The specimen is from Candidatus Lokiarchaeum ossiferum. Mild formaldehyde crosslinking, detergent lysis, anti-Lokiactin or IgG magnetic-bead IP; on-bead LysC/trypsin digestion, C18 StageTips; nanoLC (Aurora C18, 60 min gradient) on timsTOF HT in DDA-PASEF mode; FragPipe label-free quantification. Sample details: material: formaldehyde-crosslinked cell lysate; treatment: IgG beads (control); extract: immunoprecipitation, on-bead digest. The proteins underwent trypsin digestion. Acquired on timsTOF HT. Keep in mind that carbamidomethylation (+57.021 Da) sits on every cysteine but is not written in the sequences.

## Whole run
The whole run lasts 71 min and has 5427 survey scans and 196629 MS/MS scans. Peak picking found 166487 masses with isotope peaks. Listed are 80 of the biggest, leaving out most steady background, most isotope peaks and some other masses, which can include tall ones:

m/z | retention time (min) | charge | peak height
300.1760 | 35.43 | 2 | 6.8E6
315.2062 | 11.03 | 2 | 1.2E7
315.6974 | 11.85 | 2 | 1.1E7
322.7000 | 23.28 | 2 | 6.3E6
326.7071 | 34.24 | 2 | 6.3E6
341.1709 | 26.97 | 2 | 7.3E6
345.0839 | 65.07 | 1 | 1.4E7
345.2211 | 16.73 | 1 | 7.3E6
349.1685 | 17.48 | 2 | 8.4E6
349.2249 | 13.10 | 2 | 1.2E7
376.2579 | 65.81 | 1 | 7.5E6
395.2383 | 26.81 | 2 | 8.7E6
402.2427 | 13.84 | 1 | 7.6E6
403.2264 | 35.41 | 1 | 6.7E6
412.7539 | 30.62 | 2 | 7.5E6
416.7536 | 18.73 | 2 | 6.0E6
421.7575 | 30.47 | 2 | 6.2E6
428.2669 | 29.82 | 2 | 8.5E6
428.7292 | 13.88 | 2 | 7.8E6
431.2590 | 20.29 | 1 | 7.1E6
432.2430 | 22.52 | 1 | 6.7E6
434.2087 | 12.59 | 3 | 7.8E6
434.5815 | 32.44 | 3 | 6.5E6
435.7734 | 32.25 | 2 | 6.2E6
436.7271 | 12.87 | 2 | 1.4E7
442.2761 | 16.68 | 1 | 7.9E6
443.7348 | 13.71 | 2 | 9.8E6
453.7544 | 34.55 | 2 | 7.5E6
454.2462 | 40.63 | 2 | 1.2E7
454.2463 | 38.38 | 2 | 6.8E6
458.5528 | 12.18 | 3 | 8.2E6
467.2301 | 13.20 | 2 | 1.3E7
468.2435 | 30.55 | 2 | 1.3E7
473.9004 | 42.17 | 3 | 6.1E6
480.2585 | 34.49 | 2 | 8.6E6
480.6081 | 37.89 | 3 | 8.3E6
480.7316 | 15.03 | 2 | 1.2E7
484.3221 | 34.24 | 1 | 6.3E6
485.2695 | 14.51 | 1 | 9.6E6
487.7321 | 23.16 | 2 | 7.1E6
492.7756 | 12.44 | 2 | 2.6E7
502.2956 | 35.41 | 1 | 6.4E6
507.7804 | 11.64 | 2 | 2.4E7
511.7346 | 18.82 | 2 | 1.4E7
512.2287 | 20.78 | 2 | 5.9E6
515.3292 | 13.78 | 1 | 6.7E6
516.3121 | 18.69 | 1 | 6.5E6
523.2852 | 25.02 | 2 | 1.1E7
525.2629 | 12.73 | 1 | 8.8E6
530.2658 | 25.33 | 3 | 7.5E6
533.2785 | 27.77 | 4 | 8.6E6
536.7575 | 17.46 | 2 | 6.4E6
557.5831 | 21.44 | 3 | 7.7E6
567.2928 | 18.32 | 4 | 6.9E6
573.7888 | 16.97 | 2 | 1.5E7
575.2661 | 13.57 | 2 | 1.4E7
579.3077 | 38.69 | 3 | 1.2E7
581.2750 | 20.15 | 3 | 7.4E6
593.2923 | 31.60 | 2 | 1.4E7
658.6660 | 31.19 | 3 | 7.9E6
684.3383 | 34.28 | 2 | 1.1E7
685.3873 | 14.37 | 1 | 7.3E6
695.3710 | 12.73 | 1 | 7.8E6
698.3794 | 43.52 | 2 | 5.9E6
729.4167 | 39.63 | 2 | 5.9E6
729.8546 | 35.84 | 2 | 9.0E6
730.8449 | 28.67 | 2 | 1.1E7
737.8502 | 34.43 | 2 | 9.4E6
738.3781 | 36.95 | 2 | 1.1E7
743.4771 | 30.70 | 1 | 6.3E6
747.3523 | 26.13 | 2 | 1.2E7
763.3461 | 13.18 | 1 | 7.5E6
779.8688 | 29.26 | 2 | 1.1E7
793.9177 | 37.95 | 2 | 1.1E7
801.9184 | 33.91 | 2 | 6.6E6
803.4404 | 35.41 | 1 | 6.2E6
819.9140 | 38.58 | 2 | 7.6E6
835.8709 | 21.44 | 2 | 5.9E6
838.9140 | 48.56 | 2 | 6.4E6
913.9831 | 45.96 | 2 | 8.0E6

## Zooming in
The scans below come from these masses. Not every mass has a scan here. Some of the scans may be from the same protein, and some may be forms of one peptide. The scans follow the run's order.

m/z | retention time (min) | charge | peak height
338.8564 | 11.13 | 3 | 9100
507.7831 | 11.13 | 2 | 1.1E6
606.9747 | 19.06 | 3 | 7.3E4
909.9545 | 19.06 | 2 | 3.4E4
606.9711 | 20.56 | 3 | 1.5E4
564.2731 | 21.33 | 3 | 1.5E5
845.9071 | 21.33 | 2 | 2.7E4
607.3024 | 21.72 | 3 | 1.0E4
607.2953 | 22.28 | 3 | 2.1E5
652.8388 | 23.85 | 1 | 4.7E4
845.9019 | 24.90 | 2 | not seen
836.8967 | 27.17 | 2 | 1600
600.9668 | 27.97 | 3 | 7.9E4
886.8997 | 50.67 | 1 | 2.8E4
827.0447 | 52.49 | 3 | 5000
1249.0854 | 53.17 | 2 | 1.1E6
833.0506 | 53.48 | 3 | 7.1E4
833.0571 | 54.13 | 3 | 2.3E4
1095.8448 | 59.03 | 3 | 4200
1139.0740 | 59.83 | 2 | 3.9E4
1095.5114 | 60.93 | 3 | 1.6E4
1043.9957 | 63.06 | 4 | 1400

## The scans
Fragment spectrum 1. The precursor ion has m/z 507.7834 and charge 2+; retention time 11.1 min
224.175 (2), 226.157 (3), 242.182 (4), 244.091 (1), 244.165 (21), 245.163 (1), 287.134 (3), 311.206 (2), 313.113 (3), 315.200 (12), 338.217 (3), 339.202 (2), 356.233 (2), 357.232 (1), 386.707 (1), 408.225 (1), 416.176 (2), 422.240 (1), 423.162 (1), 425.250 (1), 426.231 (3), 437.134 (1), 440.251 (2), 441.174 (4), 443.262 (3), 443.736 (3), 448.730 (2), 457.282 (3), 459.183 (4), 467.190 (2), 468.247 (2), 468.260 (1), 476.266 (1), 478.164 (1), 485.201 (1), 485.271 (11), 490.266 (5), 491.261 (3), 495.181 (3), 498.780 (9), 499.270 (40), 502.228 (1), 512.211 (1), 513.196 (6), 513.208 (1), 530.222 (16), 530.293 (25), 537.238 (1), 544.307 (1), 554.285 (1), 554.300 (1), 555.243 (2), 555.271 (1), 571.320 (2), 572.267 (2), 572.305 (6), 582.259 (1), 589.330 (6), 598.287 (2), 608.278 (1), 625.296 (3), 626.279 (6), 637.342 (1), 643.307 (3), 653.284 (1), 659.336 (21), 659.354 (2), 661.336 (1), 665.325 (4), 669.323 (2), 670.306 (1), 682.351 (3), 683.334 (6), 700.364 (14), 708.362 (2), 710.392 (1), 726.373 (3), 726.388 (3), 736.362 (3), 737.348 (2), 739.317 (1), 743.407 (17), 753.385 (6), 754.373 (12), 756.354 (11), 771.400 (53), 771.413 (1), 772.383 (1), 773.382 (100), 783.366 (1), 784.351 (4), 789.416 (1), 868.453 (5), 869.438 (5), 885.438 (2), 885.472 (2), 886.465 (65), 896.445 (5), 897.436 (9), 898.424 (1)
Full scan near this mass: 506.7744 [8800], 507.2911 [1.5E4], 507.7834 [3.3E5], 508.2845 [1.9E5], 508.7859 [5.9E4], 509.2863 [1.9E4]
Suggested sequence: KLNESQAPK (confident)
Protein: Immunoglobulin G-binding protein A (spa, P38507, Staphylococcus aureus), a common contaminant
Interpreted peaks: 224.18 (b2-H2O), 226.16 (y2-H2O), 244.09 (int NE), 244.17 (y2), 287.13 (int SQA), 315.20 (y3), 338.22 (b3-H2O), 339.20 (b3-NH3), 356.23 (b3), 416.18 (int ESQA), 425.25 (y4-H2O), 426.23 (y4-NH3), 443.26 (y4), 443.74 (y8 2+), 459.18 (int NESQ), 468.25 (b4-NH3), 485.27 (b4), 498.78 (precursor-H2O 2+), 499.27 (precursor-NH3 2+), 530.29 (y5), 544.31 (a5), 554.30 (b5-H2O), 555.27 (b5-NH3), 572.31 (b5), 659.34 (y6), 682.35 (b6-H2O), 683.33 (b6-NH3), 700.36 (b6), 743.41 (a7), 753.39 (b7-H2O), 754.37 (b7-NH3), 756.35 (y7-NH3), 771.40 (b7), 773.38 (y7), 868.45 (b8), 869.44 (y8-NH3), 886.47 (y8)

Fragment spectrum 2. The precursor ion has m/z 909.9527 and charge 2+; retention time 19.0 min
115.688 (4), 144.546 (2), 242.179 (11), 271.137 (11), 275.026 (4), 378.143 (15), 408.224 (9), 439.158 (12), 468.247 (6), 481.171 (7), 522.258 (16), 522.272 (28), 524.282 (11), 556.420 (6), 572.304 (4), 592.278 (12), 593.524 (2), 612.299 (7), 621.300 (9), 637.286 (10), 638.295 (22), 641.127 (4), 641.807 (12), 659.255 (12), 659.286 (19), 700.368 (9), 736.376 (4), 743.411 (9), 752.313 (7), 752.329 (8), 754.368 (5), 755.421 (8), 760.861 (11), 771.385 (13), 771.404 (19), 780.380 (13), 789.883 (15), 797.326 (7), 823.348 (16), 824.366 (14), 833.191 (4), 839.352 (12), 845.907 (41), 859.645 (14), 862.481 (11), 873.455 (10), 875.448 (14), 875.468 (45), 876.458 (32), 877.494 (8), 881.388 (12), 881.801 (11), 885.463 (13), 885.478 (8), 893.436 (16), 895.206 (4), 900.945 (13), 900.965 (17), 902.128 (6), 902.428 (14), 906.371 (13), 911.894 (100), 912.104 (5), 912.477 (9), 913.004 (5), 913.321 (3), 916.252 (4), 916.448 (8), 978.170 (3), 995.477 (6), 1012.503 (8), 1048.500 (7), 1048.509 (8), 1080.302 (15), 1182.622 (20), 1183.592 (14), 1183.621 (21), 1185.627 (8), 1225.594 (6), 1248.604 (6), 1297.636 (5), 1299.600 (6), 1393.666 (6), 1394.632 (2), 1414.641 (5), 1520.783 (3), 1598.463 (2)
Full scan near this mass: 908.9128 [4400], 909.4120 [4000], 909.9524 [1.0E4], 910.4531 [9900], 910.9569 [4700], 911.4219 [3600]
Relative to scan 1, this peptide measures about 804.34 Da heavier. The peaks in common include that scan's b5, b6 and b7. Moved by the same mass, divided by the ion's charge: that scan's y2 to 1048.51 (y9 here), y8 2+ to 845.91 (y15 2+ here).
Suggested sequence: KLNESQAPKADN(deam)NFNK (confident)
Protein: Immunoglobulin G-binding protein A (spa, P38507, Staphylococcus aureus), a common contaminant
Interpreted peaks: 408.22 (y3), 468.25 (b4-NH3), 522.27 (y4), 572.30 (b5), 637.29 (y5), 700.37 (b6), 743.41 (a7), 752.31 (y6), 754.37 (b7-NH3), 771.40 (b7), 823.35 (y7), 845.91 (y15 2+), 900.95 (precursor-H2O 2+), 1048.51 (y9), 1182.62 (b11), 1183.62 (b11 isotope), 1297.64 (b12), 1393.67 (b13-H2O), 1394.63 (b13-NH3)

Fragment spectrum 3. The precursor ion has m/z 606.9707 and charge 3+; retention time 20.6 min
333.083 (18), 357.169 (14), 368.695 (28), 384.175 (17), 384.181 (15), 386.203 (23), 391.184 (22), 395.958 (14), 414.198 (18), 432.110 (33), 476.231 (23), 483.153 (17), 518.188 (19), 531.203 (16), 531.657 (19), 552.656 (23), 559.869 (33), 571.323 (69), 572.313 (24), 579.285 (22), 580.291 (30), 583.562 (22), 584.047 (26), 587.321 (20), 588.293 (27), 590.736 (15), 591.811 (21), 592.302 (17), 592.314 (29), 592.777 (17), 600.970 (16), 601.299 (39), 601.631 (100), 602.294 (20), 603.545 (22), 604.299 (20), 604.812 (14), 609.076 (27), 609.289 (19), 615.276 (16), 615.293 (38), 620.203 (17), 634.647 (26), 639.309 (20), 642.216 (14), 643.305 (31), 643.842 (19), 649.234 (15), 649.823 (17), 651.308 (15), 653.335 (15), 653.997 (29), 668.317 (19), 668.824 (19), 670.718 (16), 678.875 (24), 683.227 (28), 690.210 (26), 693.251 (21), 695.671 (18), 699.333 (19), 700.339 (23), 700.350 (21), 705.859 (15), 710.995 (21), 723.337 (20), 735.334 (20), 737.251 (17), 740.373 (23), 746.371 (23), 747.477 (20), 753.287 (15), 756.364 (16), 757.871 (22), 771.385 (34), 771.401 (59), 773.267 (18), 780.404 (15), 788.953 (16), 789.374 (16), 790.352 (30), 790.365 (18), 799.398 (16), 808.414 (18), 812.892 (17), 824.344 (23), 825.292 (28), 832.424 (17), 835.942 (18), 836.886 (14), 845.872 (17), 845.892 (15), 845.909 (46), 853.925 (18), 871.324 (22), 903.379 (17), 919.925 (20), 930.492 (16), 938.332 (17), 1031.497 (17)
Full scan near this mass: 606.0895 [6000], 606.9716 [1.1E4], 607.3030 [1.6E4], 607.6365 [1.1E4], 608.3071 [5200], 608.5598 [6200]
Suggested sequence: none found

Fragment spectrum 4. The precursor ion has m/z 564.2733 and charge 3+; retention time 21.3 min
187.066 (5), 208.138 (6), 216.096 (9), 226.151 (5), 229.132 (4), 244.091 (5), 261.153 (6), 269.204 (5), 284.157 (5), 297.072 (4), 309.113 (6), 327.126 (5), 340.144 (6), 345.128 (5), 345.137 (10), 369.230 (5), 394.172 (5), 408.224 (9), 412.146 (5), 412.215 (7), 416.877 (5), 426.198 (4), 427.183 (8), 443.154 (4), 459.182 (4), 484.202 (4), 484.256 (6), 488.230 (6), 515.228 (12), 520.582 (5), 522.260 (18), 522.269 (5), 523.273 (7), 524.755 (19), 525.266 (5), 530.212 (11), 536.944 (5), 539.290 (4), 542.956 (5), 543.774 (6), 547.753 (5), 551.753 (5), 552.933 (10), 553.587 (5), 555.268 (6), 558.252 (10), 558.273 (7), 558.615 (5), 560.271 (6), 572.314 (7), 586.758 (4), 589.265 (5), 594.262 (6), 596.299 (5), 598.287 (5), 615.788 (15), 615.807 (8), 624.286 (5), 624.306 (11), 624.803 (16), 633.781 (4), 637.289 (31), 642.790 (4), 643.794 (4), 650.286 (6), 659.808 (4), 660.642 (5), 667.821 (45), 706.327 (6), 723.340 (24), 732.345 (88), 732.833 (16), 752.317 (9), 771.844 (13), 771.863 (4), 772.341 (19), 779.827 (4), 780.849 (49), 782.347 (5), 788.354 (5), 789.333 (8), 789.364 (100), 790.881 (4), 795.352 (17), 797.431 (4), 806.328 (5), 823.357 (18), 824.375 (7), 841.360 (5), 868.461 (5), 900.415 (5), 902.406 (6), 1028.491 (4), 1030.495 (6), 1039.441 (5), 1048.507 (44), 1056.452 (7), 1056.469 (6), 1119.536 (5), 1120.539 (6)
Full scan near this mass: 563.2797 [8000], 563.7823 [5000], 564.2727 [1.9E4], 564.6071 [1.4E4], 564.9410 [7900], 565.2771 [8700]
Relative to scan 2, the neutral mass is about 128.09 Da lighter. Shared peaks include that scan's y3, y4, y5, y6, y7 and y9.
Suggested sequence: LNESQAPKADN(deam)NFNK (probable) or LNESQAPKADNN(deam)FNK (unlikely)
Positional isomers that this scan does not fully resolve.
Protein: Immunoglobulin G-binding protein A (spa, P38507, Staphylococcus aureus), a common contaminant
Interpreted peaks, taking the likeliest candidate: 216.10 (int SQ), 244.09 (int NE), 261.15 (y2), 340.14 (b3-NH3), 408.22 (y3), 426.20 (b4-H2O), 427.18 (b4-NH3), 459.18 (int NESQ), 522.27 (y4), 524.76 (y9 2+), 551.75 (y10-NH3 2+), 558.27 (precursor-H2O 3+), 560.27 (y10 2+), 615.79 (y11-NH3 2+), 624.31 (y11 2+), 624.80 (y11 2+ isotope), 633.78 (b12-NH3 2+), 637.29 (y5), 667.82 (y12 2+), 723.34 (b7-NH3), 732.35 (y13 2+), 752.32 (y6), 780.85 (y14-NH3 2+), 789.36 (y14 2+), 806.33 (y7-NH3), 823.36 (y7), 868.46 (b8), 1030.50 (y9-H2O), 1048.51 (y9), 1119.54 (y10), 1120.54 (y10 isotope)

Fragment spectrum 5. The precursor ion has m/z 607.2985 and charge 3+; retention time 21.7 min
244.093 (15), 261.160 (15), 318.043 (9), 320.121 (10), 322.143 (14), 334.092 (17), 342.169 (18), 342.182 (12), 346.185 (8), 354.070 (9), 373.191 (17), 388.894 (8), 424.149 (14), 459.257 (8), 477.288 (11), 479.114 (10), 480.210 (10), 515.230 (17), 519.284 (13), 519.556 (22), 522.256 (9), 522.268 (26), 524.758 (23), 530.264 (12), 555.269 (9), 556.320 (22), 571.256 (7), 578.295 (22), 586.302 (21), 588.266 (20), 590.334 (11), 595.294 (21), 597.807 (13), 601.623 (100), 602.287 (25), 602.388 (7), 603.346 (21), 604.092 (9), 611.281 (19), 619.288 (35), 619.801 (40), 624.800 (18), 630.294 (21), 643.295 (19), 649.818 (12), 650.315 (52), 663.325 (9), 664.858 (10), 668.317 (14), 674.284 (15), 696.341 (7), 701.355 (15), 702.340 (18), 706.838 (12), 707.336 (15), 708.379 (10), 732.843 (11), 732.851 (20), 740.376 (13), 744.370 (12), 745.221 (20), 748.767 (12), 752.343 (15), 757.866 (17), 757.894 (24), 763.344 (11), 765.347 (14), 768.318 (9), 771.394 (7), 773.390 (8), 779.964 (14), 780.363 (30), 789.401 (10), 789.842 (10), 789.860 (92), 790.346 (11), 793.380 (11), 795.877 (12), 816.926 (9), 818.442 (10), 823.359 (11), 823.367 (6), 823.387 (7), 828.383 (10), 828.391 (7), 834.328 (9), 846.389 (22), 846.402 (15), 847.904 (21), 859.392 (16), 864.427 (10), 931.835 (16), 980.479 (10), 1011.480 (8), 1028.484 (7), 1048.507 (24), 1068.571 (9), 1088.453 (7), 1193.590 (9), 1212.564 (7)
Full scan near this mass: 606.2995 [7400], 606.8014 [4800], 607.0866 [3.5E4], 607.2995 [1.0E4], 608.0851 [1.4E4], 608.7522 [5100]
Relative to scan 2, this peptide measures about 0.98 Da heavier. Shared peaks include that scan's y4, y7 and y9. Shifted by that mass, divided by the ion's charge: that scan's b6 to 701.36, y15 2+ to 846.40.
Suggested sequence: KLNESQ(deam)APKADN(deam)NFNK (probable)
Protein: Immunoglobulin G-binding protein A (spa, P38507, Staphylococcus aureus), a common contaminant
Interpreted peaks: 261.16 (y2), 342.17 (b6-H2O 2+), 522.27 (y4), 524.76 (y9 2+), 555.27 (b5-NH3), 601.62 (precursor-NH3 3+), 624.80 (y11 2+), 649.82 (b12 2+), 668.32 (y12 2+), 701.36 (b6), 706.84 (b13 2+), 707.34 (b13 2+ isotope), 732.84 (y13 2+), 780.36 (b14 2+), 789.86 (y14 2+), 823.36 (y7), 828.38 (b15-H2O 2+), 846.40 (y15 2+), 1048.51 (y9), 1068.57 (b10)

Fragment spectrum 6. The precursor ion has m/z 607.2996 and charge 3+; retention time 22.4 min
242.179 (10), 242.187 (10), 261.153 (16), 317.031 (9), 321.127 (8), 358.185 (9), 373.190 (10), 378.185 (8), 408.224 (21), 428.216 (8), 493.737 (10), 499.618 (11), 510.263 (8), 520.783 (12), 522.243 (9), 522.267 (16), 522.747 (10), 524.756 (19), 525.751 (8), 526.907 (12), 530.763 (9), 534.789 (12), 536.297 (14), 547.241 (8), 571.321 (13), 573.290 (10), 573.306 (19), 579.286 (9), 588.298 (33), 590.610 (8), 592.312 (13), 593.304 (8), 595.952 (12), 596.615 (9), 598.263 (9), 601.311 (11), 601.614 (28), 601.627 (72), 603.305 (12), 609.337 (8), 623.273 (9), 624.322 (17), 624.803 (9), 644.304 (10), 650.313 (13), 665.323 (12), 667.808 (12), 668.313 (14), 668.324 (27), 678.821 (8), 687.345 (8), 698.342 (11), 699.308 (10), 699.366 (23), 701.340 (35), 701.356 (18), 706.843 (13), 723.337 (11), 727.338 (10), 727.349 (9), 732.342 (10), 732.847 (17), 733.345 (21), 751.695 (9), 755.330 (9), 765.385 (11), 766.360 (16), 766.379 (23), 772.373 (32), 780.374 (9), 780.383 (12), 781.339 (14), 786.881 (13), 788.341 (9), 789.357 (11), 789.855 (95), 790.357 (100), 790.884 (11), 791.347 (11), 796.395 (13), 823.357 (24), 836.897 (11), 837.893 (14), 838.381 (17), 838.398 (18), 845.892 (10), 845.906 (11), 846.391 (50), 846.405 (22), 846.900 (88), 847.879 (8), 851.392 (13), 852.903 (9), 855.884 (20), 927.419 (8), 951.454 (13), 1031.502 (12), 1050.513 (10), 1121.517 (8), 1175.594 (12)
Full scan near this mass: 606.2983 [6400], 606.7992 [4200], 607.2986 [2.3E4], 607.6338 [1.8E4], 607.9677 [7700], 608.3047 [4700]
The same precursor as scan 5. A modification may sit on another residue here, which would move the fragments between the two sites. The peaks in common include that scan's b13 2+, b14 2+, y2, y4, y7, y9 2+, y14 2+ and y15 2+.
Suggested sequence: KLN(deam)ESQAPKADN(deam)NFNK (possible) or KLNESQ(deam)APKADN(deam)NFNK (unlikely) or KLN(deam)ESQAPKADNN(deam)FNK (unlikely)
Positional isomers that this scan does not fully resolve.
Protein: Immunoglobulin G-binding protein A (spa, P38507, Staphylococcus aureus), a common contaminant
Interpreted peaks, taking the likeliest candidate: 242.19 (b2), 261.15 (y2), 378.19 (b7-NH3 2+), 408.22 (y3), 522.27 (y4), 524.76 (y9 2+), 526.91 (y14 3+), 534.79 (b10 2+), 573.29 (b5), 592.31 (b11 2+), 601.63 (precursor-NH3 3+), 667.81 (y12 2+), 668.31 (y12 2+ isotope), 701.34 (b6), 706.84 (b13 2+), 723.34 (y13-H2O 2+), 732.34 (y13 2+), 732.85 (y13 2+ isotope), 733.35 (y13 2+ 2nd isotope), 772.37 (b7), 780.37 (b14 2+), 781.34 (y14-NH3 2+), 789.86 (y14 2+), 790.36 (y14 2+ isotope), 823.36 (y7), 837.89 (y15-NH3 2+), 838.40 (y15-NH3 2+ isotope), 846.39 (y15 2+), 846.90 (y15 2+ isotope), 951.45 (y8)

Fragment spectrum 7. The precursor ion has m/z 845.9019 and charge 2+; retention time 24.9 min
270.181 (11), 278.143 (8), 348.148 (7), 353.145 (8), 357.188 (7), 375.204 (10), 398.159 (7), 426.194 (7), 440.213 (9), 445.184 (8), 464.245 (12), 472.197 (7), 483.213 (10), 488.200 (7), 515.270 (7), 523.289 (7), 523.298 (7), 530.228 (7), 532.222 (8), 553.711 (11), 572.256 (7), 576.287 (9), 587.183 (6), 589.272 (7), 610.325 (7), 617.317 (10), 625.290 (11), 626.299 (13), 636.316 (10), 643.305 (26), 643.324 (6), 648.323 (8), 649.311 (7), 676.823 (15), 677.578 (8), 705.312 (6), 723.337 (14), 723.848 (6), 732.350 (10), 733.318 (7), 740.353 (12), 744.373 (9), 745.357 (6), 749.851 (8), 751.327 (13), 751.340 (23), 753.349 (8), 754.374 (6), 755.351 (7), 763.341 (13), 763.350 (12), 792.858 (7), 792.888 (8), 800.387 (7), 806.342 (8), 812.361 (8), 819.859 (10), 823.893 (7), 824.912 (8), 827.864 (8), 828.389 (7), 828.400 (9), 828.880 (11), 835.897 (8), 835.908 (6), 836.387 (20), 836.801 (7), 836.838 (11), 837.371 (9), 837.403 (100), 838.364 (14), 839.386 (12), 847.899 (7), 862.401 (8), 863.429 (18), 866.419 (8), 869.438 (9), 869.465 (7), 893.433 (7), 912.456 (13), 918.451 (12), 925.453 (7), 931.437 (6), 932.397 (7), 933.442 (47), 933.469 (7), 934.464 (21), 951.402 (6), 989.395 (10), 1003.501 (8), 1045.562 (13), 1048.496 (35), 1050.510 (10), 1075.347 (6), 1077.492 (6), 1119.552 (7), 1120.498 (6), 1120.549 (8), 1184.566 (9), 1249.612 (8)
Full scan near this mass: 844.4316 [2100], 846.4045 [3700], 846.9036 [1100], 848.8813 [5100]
Suggested sequence: unidentified

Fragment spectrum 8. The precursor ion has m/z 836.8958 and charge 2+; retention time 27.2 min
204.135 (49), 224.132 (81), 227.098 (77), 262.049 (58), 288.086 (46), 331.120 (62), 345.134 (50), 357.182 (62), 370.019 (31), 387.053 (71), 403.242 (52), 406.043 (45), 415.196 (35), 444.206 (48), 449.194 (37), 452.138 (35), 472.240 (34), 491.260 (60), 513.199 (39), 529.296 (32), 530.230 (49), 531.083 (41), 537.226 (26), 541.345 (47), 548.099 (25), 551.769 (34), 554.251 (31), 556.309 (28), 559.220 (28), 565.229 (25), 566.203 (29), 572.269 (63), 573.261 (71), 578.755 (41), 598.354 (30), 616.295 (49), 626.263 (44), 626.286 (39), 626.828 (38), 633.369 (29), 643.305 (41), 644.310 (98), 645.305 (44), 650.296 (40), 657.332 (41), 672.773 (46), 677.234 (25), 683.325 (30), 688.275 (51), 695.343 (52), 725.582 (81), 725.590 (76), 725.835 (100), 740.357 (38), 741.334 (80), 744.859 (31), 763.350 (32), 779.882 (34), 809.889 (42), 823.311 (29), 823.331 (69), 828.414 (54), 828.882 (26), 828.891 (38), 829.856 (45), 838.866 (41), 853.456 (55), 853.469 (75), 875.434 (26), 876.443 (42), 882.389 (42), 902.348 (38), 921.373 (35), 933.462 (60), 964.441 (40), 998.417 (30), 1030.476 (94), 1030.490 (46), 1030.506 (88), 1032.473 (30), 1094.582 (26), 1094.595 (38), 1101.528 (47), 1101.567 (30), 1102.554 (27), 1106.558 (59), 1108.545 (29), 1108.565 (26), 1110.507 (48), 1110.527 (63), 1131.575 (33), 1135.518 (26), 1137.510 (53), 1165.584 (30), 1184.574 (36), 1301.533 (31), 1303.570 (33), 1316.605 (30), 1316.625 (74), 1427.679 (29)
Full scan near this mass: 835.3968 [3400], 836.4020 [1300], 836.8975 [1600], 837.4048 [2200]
Suggested sequence: unidentified

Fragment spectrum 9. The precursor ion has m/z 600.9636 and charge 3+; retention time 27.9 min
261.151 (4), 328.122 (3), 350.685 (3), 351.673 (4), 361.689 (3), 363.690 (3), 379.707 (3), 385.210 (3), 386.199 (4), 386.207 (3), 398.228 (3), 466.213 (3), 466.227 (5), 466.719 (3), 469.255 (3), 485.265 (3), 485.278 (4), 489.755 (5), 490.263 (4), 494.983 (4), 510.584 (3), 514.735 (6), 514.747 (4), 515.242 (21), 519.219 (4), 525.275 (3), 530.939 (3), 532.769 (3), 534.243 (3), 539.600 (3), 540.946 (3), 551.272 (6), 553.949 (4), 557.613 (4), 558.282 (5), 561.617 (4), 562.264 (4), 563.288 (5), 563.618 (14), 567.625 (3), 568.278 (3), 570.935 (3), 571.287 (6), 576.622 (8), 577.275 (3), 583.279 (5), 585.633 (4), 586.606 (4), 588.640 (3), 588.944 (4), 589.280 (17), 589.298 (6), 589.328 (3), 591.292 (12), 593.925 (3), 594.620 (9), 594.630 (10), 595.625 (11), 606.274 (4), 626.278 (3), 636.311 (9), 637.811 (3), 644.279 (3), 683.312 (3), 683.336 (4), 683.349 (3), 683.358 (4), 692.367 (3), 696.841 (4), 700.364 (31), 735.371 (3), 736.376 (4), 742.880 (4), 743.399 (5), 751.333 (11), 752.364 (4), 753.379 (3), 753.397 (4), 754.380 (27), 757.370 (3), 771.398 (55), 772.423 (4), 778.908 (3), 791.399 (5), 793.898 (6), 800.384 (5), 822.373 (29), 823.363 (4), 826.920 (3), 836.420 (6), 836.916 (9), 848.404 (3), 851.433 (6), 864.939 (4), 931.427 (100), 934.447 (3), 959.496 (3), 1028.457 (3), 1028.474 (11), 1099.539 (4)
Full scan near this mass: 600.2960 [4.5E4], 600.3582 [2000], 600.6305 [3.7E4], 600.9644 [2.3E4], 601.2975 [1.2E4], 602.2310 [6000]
Suggested sequence: no peptide assigned

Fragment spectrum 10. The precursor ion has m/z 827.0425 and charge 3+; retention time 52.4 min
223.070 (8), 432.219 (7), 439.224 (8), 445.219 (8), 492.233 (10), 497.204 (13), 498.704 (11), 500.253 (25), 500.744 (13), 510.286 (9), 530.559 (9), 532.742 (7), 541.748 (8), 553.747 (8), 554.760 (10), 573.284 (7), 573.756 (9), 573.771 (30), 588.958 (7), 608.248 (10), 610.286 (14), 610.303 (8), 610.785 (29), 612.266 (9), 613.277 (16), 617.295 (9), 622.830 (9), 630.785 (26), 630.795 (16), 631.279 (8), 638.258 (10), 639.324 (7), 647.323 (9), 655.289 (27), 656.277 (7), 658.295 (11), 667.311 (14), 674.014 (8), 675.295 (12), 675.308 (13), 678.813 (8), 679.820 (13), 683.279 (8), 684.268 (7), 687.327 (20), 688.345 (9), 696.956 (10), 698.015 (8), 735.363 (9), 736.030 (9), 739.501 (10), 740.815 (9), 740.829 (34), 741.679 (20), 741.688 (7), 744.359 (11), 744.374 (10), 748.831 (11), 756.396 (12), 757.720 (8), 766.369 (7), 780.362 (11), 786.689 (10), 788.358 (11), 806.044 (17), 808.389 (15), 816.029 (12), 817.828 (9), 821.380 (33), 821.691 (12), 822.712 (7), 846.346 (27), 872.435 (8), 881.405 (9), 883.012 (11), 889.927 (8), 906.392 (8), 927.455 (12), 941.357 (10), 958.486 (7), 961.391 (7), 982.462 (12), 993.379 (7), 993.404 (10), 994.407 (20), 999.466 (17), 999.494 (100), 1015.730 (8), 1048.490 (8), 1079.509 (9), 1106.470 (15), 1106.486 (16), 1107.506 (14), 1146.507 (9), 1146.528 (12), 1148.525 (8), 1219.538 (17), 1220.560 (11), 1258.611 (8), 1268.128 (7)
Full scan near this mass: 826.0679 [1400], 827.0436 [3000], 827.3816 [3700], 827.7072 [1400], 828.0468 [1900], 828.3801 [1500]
Suggested sequence: EQ(-nh3)QNAFYEILNM(ox)PNLNEEQR (unlikely) or EQQN(-nh3)AFYEILNM(ox)PNLNEEQR (unlikely) or EQQ(-nh3)NAFYEILNM(ox)PNLNEEQR (unlikely)
Positional isomers that this scan does not fully resolve.
Protein: Immunoglobulin G-binding protein A (spa, P38507, Staphylococcus aureus), a common contaminant, if the peptide is right
Interpreted peaks, taking the likeliest candidate: 223.07 (b2-H2O), 432.22 (y3), 500.25 (y8 2+), 573.77 (y9 2+), 630.79 (y10 2+), 658.30 (y5-NH3), 675.31 (y5), 678.81 (y11-NH3 2+), 683.28 (b6-H2O), 684.27 (b6-NH3), 687.33 (y11 2+), 735.36 (y12-NH3 2+), 808.39 (y13 2+), 821.38 (precursor-NH3 3+), 846.35 (b7-H2O), 881.41 (y14-NH3 2+), 889.93 (y14 2+), 982.46 (y8-NH3), 993.40 (b8), 999.49 (y8), 1106.49 (b9), 1146.53 (y9)

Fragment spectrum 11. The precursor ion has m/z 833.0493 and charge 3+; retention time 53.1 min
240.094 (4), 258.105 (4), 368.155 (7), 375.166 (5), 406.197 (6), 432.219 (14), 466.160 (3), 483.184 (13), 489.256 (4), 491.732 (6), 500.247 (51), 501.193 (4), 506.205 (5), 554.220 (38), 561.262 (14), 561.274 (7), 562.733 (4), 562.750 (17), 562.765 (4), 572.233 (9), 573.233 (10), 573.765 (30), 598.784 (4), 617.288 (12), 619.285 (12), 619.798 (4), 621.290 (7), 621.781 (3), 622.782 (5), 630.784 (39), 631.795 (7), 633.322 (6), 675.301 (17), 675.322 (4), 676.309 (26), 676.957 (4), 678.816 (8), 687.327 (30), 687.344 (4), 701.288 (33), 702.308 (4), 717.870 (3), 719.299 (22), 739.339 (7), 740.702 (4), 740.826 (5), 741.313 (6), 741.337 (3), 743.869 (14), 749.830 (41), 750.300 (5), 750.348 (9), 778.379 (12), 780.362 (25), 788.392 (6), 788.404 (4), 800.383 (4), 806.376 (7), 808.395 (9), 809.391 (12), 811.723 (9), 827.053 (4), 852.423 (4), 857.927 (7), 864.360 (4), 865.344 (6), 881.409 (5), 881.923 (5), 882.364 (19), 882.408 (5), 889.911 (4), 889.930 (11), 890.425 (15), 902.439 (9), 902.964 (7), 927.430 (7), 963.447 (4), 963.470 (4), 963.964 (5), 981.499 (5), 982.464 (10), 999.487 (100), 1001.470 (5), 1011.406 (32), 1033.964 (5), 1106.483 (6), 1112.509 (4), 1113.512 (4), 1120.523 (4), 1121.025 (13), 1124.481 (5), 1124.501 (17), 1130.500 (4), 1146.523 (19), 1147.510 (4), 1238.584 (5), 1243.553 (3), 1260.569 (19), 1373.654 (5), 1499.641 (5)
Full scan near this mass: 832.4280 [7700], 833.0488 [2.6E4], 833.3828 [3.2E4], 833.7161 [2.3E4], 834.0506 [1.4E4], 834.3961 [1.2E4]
Suggested sequence: EQQN(deam)AFYEILNM(ox)PNLNEEQR (probable)
Protein: Immunoglobulin G-binding protein A (spa, P38507, Staphylococcus aureus), a common contaminant
Interpreted peaks: 240.09 (b2-H2O), 258.11 (b2), 368.16 (b3-H2O), 406.20 (int YEI), 432.22 (y3), 483.18 (b4-H2O), 491.73 (y8-NH3 2+), 500.25 (y8 2+), 501.19 (b4), 554.22 (b5-H2O), 561.26 (y4), 572.23 (b5), 573.77 (y9 2+), 598.78 (y10-CH4SO 2+), 621.78 (y10-H2O 2+), 630.78 (y10 2+), 675.30 (y5), 678.82 (y11-NH3 2+), 687.33 (y11 2+), 701.29 (b6-H2O), 719.30 (b6), 743.87 (y12 2+), 788.39 (y6), 808.40 (y13 2+), 811.72 (precursor-CH4SO 3+), 827.05 (precursor-H2O 3+), 857.93 (y14-CH4SO 2+), 864.36 (b7-H2O), 865.34 (b7-NH3), 881.41 (y14-NH3 2+), 882.36 (b7), 889.93 (y14 2+), 890.43 (y14 2+ isotope), 902.44 (y7), 963.45 (y15 2+), 982.46 (y8-NH3), 999.49 (y8), 1011.41 (b8), 1106.48 (b9-H2O), 1120.52 (y18 2+), 1124.48 (b9), 1146.52 (y9), 1243.55 (y10-NH3), 1260.57 (y10), 1373.65 (y11)

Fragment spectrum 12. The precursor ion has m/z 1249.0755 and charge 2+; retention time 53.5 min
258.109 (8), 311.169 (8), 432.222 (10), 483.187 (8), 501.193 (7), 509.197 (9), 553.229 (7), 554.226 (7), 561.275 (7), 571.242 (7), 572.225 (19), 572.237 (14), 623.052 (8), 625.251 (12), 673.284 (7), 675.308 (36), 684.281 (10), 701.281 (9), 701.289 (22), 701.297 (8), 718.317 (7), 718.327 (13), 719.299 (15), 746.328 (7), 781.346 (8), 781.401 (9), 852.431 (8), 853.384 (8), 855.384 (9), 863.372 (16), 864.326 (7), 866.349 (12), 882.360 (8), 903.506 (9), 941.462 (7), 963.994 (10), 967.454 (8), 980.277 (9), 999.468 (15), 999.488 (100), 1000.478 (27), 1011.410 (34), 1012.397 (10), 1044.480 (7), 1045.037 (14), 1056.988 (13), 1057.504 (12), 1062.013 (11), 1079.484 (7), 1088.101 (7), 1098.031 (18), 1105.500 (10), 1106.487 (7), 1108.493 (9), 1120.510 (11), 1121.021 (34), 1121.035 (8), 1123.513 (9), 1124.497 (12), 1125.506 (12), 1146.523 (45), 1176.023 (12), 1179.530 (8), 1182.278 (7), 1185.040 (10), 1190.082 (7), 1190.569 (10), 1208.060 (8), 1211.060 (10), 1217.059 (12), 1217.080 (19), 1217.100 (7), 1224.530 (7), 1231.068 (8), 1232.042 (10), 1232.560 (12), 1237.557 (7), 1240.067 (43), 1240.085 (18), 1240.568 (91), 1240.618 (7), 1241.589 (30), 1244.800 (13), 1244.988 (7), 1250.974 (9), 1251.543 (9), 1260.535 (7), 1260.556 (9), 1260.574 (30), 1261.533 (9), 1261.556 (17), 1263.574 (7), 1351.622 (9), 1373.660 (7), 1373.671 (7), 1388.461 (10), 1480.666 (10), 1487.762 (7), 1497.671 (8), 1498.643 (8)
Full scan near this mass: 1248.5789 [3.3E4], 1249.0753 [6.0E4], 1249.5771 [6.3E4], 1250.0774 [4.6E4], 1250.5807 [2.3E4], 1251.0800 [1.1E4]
The same neutral mass as scan 11, in a different charge state and at about the same time. The peaks in common include scan 11's b9, y3, y5, y8, y9, y10, y11 and y18 2+.
Suggested sequence: EQQN(deam)AFYEILNM(ox)PNLNEEQR (likely) or EQQ(deam)NAFYEILNM(ox)PNLNEEQR (unlikely)
Positional isomers that this scan does not fully resolve.
Protein: Immunoglobulin G-binding protein A (spa, P38507, Staphylococcus aureus), a common contaminant
Interpreted peaks, taking the likeliest candidate: 258.11 (b2), 432.22 (y3), 483.19 (b4-H2O), 501.19 (b4), 554.23 (b5-H2O), 572.24 (b5), 675.31 (y5), 701.29 (b6-H2O), 719.30 (b6), 882.36 (b7), 999.49 (y8), 1011.41 (b8), 1106.49 (b9-H2O), 1120.51 (y18 2+), 1124.50 (b9), 1125.51 (b9 isotope), 1146.52 (y9), 1176.02 (y19-NH3 2+), 1217.08 (precursor-CH4SO 2+), 1237.56 (b10), 1240.07 (precursor-H2O 2+), 1240.57 (precursor-NH3 2+), 1260.56 (y10), 1351.62 (b11), 1373.66 (y11), 1480.67 (b12-H2O), 1498.64 (b12)

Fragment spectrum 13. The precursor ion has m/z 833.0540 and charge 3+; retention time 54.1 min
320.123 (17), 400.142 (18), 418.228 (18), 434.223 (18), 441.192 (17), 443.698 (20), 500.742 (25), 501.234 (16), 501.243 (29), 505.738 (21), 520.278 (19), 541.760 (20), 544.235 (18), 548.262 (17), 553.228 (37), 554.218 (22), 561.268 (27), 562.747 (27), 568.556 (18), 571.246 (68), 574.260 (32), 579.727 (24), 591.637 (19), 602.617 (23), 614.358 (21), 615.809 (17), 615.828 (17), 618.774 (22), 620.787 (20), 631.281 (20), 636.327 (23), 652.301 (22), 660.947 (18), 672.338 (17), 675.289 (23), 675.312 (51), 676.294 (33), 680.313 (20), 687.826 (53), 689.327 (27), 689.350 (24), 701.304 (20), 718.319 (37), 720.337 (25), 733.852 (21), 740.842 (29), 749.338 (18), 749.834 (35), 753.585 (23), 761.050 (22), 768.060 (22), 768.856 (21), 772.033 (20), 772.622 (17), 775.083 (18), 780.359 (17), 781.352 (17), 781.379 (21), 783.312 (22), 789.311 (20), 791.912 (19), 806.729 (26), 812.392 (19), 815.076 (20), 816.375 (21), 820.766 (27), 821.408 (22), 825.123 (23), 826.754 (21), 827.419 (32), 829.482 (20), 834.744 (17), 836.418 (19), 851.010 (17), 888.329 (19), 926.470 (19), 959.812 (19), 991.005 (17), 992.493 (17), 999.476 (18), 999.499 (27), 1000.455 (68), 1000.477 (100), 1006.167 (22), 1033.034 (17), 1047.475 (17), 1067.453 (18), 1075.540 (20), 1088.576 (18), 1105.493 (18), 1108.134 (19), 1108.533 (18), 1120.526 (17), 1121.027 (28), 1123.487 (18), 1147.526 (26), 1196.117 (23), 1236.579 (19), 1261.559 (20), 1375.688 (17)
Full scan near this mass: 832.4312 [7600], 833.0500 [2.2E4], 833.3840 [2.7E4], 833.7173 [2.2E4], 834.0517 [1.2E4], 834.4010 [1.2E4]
Same precursor as scan 11. A modification may sit on another residue here, which would move the fragments between the two sites. The peaks in common include scan 11's y4, y5 and y18 2+.
Suggested sequence: EQQNAFYEILNM(ox)PN(deam)LNEEQR (likely) or EQQNAFYEILNM(ox)PNLN(deam)EEQR (unlikely)
Positional isomers that this scan does not fully resolve.
Protein: Immunoglobulin G-binding protein A (spa, P38507, Staphylococcus aureus), a common contaminant
Interpreted peaks, taking the likeliest candidate: 443.70 (y7-NH3 2+), 500.74 (y8 2+), 501.24 (y8 2+ isotope), 544.24 (y4-NH3), 554.22 (b5-NH3), 561.27 (y4), 571.25 (b5), 574.26 (y9 2+), 631.28 (y10 2+), 675.31 (y5), 687.83 (y11 2+), 718.32 (b6), 999.48 (y16 2+), 1000.48 (y8), 1105.49 (b9-H2O), 1120.53 (y18 2+), 1121.03 (y18 2+ isotope), 1147.53 (y9), 1261.56 (y10)

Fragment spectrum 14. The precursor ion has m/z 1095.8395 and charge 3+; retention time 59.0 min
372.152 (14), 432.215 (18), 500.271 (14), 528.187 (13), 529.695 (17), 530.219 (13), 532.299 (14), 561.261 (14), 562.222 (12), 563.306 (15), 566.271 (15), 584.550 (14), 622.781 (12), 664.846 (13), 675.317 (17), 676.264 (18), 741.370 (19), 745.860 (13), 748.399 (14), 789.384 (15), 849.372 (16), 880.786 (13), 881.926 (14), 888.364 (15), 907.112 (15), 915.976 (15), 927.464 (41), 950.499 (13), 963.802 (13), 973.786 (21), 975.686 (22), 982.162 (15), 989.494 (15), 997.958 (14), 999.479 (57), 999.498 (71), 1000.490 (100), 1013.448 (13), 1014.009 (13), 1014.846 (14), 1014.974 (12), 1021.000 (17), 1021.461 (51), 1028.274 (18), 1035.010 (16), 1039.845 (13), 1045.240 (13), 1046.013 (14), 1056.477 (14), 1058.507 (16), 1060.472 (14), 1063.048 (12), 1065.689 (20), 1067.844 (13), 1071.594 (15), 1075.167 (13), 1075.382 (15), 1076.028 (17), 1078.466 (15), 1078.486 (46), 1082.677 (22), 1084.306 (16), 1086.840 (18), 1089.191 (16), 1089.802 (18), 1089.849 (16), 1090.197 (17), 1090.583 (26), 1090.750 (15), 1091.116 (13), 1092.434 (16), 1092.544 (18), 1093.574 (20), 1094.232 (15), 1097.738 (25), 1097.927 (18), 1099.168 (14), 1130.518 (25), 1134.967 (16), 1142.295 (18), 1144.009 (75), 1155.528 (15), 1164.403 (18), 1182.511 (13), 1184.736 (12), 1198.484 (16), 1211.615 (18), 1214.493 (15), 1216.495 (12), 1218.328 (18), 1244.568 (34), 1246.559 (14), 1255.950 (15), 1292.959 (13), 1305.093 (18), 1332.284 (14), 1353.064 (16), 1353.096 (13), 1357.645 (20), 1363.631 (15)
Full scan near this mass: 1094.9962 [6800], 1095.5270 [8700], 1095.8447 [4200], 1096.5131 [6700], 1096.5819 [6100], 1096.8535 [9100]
Suggested sequence: ADNNFNKEQQ(deam)N(deam)AFYEILNMPNLNEEQR (unlikely) or ADNNFNKEQ(deam)QN(deam)AFYEILNMPNLNEEQR (unlikely) or ADNNFNKEQ(deam)QNAFYEILNMPNLNEEQR with an M+1 precursor (unlikely) or ADNNFNKEQ(deam)Q(deam)NAFYEILNMPNLNEEQR (unlikely)
Protein: Immunoglobulin G-binding protein A (spa, P38507, Staphylococcus aureus), a common contaminant, if the peptide is right
Interpreted peaks, taking the likeliest candidate: 432.22 (y3), 561.26 (y4), 562.22 (b5), 622.78 (y10 2+), 675.32 (y5), 676.26 (b6), 881.93 (y14 2+), 999.48 (y8), 1021.46 (b17 2+), 1078.49 (b18 2+), 1130.52 (y9), 1144.01 (b19 2+), 1244.57 (y10), 1357.65 (y11)

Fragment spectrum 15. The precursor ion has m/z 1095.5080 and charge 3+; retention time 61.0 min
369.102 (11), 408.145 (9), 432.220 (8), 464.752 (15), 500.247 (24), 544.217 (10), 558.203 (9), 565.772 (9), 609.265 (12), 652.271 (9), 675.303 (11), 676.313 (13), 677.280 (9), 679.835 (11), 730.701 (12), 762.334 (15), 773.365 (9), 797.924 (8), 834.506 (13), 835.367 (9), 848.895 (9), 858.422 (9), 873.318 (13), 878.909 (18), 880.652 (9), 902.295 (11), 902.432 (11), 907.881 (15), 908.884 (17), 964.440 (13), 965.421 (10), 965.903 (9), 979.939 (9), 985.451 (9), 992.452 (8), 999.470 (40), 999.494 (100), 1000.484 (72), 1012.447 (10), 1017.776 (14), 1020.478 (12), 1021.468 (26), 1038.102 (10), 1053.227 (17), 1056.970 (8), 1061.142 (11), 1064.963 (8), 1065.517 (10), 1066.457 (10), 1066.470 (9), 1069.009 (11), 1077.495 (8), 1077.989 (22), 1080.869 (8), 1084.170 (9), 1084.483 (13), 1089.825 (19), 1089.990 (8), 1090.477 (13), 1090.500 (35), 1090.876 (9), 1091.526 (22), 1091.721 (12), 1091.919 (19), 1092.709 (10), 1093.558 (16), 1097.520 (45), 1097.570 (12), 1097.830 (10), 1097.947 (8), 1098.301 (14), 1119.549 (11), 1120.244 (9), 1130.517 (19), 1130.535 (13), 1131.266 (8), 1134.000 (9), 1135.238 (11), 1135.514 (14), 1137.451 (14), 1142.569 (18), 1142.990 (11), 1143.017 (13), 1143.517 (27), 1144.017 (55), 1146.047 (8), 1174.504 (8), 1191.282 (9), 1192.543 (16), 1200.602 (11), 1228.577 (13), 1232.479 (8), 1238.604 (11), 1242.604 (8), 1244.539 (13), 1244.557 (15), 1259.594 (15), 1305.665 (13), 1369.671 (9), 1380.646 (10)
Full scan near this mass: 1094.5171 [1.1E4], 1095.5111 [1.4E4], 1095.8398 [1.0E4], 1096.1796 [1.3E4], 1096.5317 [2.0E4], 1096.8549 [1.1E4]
Suggested sequence: ADNNFNKEQQN(deam)AFYEILNMPNLNEEQR (unlikely) or ADNNFNKEQQNAFYEILNMPNLNEEQR with an M+1 precursor (unlikely) or ADNNFN(deam)KEQQNAFYEILNMPNLNEEQR (unlikely) or ADNNFNKEQQ(deam)NAFYEILNMPNLNEEQR (unlikely)
Protein: Immunoglobulin G-binding protein A (spa, P38507, Staphylococcus aureus), a common contaminant, if the peptide is right
Interpreted peaks, taking the likeliest candidate: 432.22 (y3), 500.25 (y8 2+), 544.22 (b5-H2O), 565.77 (y9 2+), 675.30 (y5), 902.43 (y7), 907.88 (b15 2+), 964.44 (b16 2+), 999.49 (y8), 1012.45 (b17-NH3 2+), 1077.99 (b18 2+), 1089.83 (precursor-NH3 3+), 1130.54 (y9), 1143.52 (b19 2+), 1144.02 (b19 2+ isotope), 1244.56 (y10)

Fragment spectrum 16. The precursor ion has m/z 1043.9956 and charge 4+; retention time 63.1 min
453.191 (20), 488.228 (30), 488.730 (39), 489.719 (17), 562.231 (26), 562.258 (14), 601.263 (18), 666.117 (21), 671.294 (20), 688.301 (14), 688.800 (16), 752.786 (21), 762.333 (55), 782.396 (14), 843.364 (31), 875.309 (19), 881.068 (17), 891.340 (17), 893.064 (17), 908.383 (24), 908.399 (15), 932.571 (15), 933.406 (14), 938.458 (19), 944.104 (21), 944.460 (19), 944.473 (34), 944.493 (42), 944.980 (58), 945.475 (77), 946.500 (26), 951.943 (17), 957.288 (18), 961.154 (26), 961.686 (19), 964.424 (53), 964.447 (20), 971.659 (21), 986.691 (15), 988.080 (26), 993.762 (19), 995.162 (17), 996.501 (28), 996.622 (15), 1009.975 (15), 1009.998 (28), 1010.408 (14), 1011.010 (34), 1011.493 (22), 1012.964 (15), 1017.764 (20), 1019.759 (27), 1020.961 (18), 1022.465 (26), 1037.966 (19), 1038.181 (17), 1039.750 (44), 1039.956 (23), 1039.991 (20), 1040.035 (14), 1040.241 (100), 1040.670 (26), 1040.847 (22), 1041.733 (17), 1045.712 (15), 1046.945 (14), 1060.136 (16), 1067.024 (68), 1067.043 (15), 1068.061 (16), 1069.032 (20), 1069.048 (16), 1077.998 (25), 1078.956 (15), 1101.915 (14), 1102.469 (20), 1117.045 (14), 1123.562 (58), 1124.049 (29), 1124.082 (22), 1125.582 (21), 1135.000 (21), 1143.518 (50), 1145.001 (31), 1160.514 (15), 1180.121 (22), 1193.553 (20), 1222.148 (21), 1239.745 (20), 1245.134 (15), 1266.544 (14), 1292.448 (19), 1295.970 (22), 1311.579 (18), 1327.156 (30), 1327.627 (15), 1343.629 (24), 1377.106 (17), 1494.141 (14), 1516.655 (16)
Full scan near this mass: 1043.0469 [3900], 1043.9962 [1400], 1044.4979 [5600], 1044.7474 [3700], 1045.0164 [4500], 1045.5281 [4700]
Suggested sequence: ADNNFNKEQQN(deam)AFYEILNMPNLNEEQRN(deam)GFIQSLK (unlikely) or ADNNFNKEQQ(deam)NAFYEILNMPNLNEEQRN(deam)GFIQSLK (unlikely) or ADNNFNKEQ(deam)QNAFYEILNMPNLNEEQRN(deam)GFIQSLK (unlikely) or ADNNFNKEQQN(deam)AFYEILNMPNLNEEQRNGFIQ(deam)SLK (unlikely)
Positional isomers that this scan does not fully resolve.
Protein: Immunoglobulin G-binding protein A (spa, P38507, Staphylococcus aureus), a common contaminant, if the peptide is right
Interpreted peaks, taking the likeliest candidate: 562.23 (b5), 688.30 (b12 2+), 688.80 (b12 2+ isotope), 782.40 (y13 2+), 843.36 (b14 2+), 933.41 (b8), 944.47 (y16 2+), 944.98 (y16 2+ isotope), 945.48 (y16 2+ 2nd isotope), 964.42 (b16 2+), 1010.00 (y17 2+), 1020.96 (b17 2+), 1038.18 (y26 3+), 1039.75 (precursor-NH3 4+), 1067.02 (y18 2+), 1078.00 (b18 2+), 1123.56 (y19 2+), 1135.00 (b19-NH3 2+), 1143.52 (b19 2+), 1180.12 (y20 2+)

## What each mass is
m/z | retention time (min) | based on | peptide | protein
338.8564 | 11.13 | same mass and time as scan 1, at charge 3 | KLNESQAPK | spa of Staphylococcus aureus, a contaminant
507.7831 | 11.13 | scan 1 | KLNESQAPK | spa of Staphylococcus aureus, a contaminant
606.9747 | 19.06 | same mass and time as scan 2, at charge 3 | KLNESQAPKADN(deam)NFNK | spa of Staphylococcus aureus, a contaminant
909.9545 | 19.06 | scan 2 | KLNESQAPKADN(deam)NFNK | spa of Staphylococcus aureus, a contaminant
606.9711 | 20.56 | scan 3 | unknown | -
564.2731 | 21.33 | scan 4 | LNESQAPKADN(deam)NFNK (site uncertain) | spa of Staphylococcus aureus, a contaminant
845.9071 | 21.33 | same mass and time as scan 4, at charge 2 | LNESQAPKADN(deam)NFNK (site uncertain) | spa of Staphylococcus aureus, a contaminant
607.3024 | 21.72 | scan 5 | KLNESQ(deam)APKADN(deam)NFNK | spa of Staphylococcus aureus, a contaminant
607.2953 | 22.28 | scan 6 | KLN(deam)ESQAPKADN(deam)NFNK (site uncertain) | spa of Staphylococcus aureus, a contaminant
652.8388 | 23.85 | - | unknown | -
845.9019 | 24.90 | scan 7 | unknown | -
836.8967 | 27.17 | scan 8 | unknown | -
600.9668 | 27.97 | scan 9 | unknown | -
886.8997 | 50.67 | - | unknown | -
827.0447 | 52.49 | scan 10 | EQ(-nh3)QNAFYEILNM(ox)PNLNEEQR (only a guess) | spa of Staphylococcus aureus, a contaminant, if the peptide is right
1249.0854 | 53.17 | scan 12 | EQQN(deam)AFYEILNM(ox)PNLNEEQR (site uncertain) | spa of Staphylococcus aureus, a contaminant
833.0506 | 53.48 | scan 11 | EQQN(deam)AFYEILNM(ox)PNLNEEQR | spa of Staphylococcus aureus, a contaminant
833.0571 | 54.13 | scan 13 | EQQNAFYEILNM(ox)PN(deam)LNEEQR (site uncertain) | spa of Staphylococcus aureus, a contaminant
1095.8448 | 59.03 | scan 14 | ADNNFNKEQQ(deam)N(deam)AFYEILNMPNLNEEQR (only a guess) | spa of Staphylococcus aureus, a contaminant, if the peptide is right
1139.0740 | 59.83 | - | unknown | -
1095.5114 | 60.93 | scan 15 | ADNNFNKEQQN(deam)AFYEILNMPNLNEEQR (only a guess) | spa of Staphylococcus aureus, a contaminant, if the peptide is right
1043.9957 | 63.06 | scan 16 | ADNNFNKEQQN(deam)AFYEILNMPNLNEEQRN(deam)GFIQSLK (only a guess) | spa of Staphylococcus aureus, a contaminant, if the peptide is right

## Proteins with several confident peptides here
- Scans 1, 2, 4, 5, 6, 11, 12 and 13: 4 peptides of Immunoglobulin G-binding protein A (spa, P38507, Staphylococcus aureus), a common contaminant. These scans cover residues 145-180 of its 508 residues. Scans 10, 14, 15 and 16 may belong here too.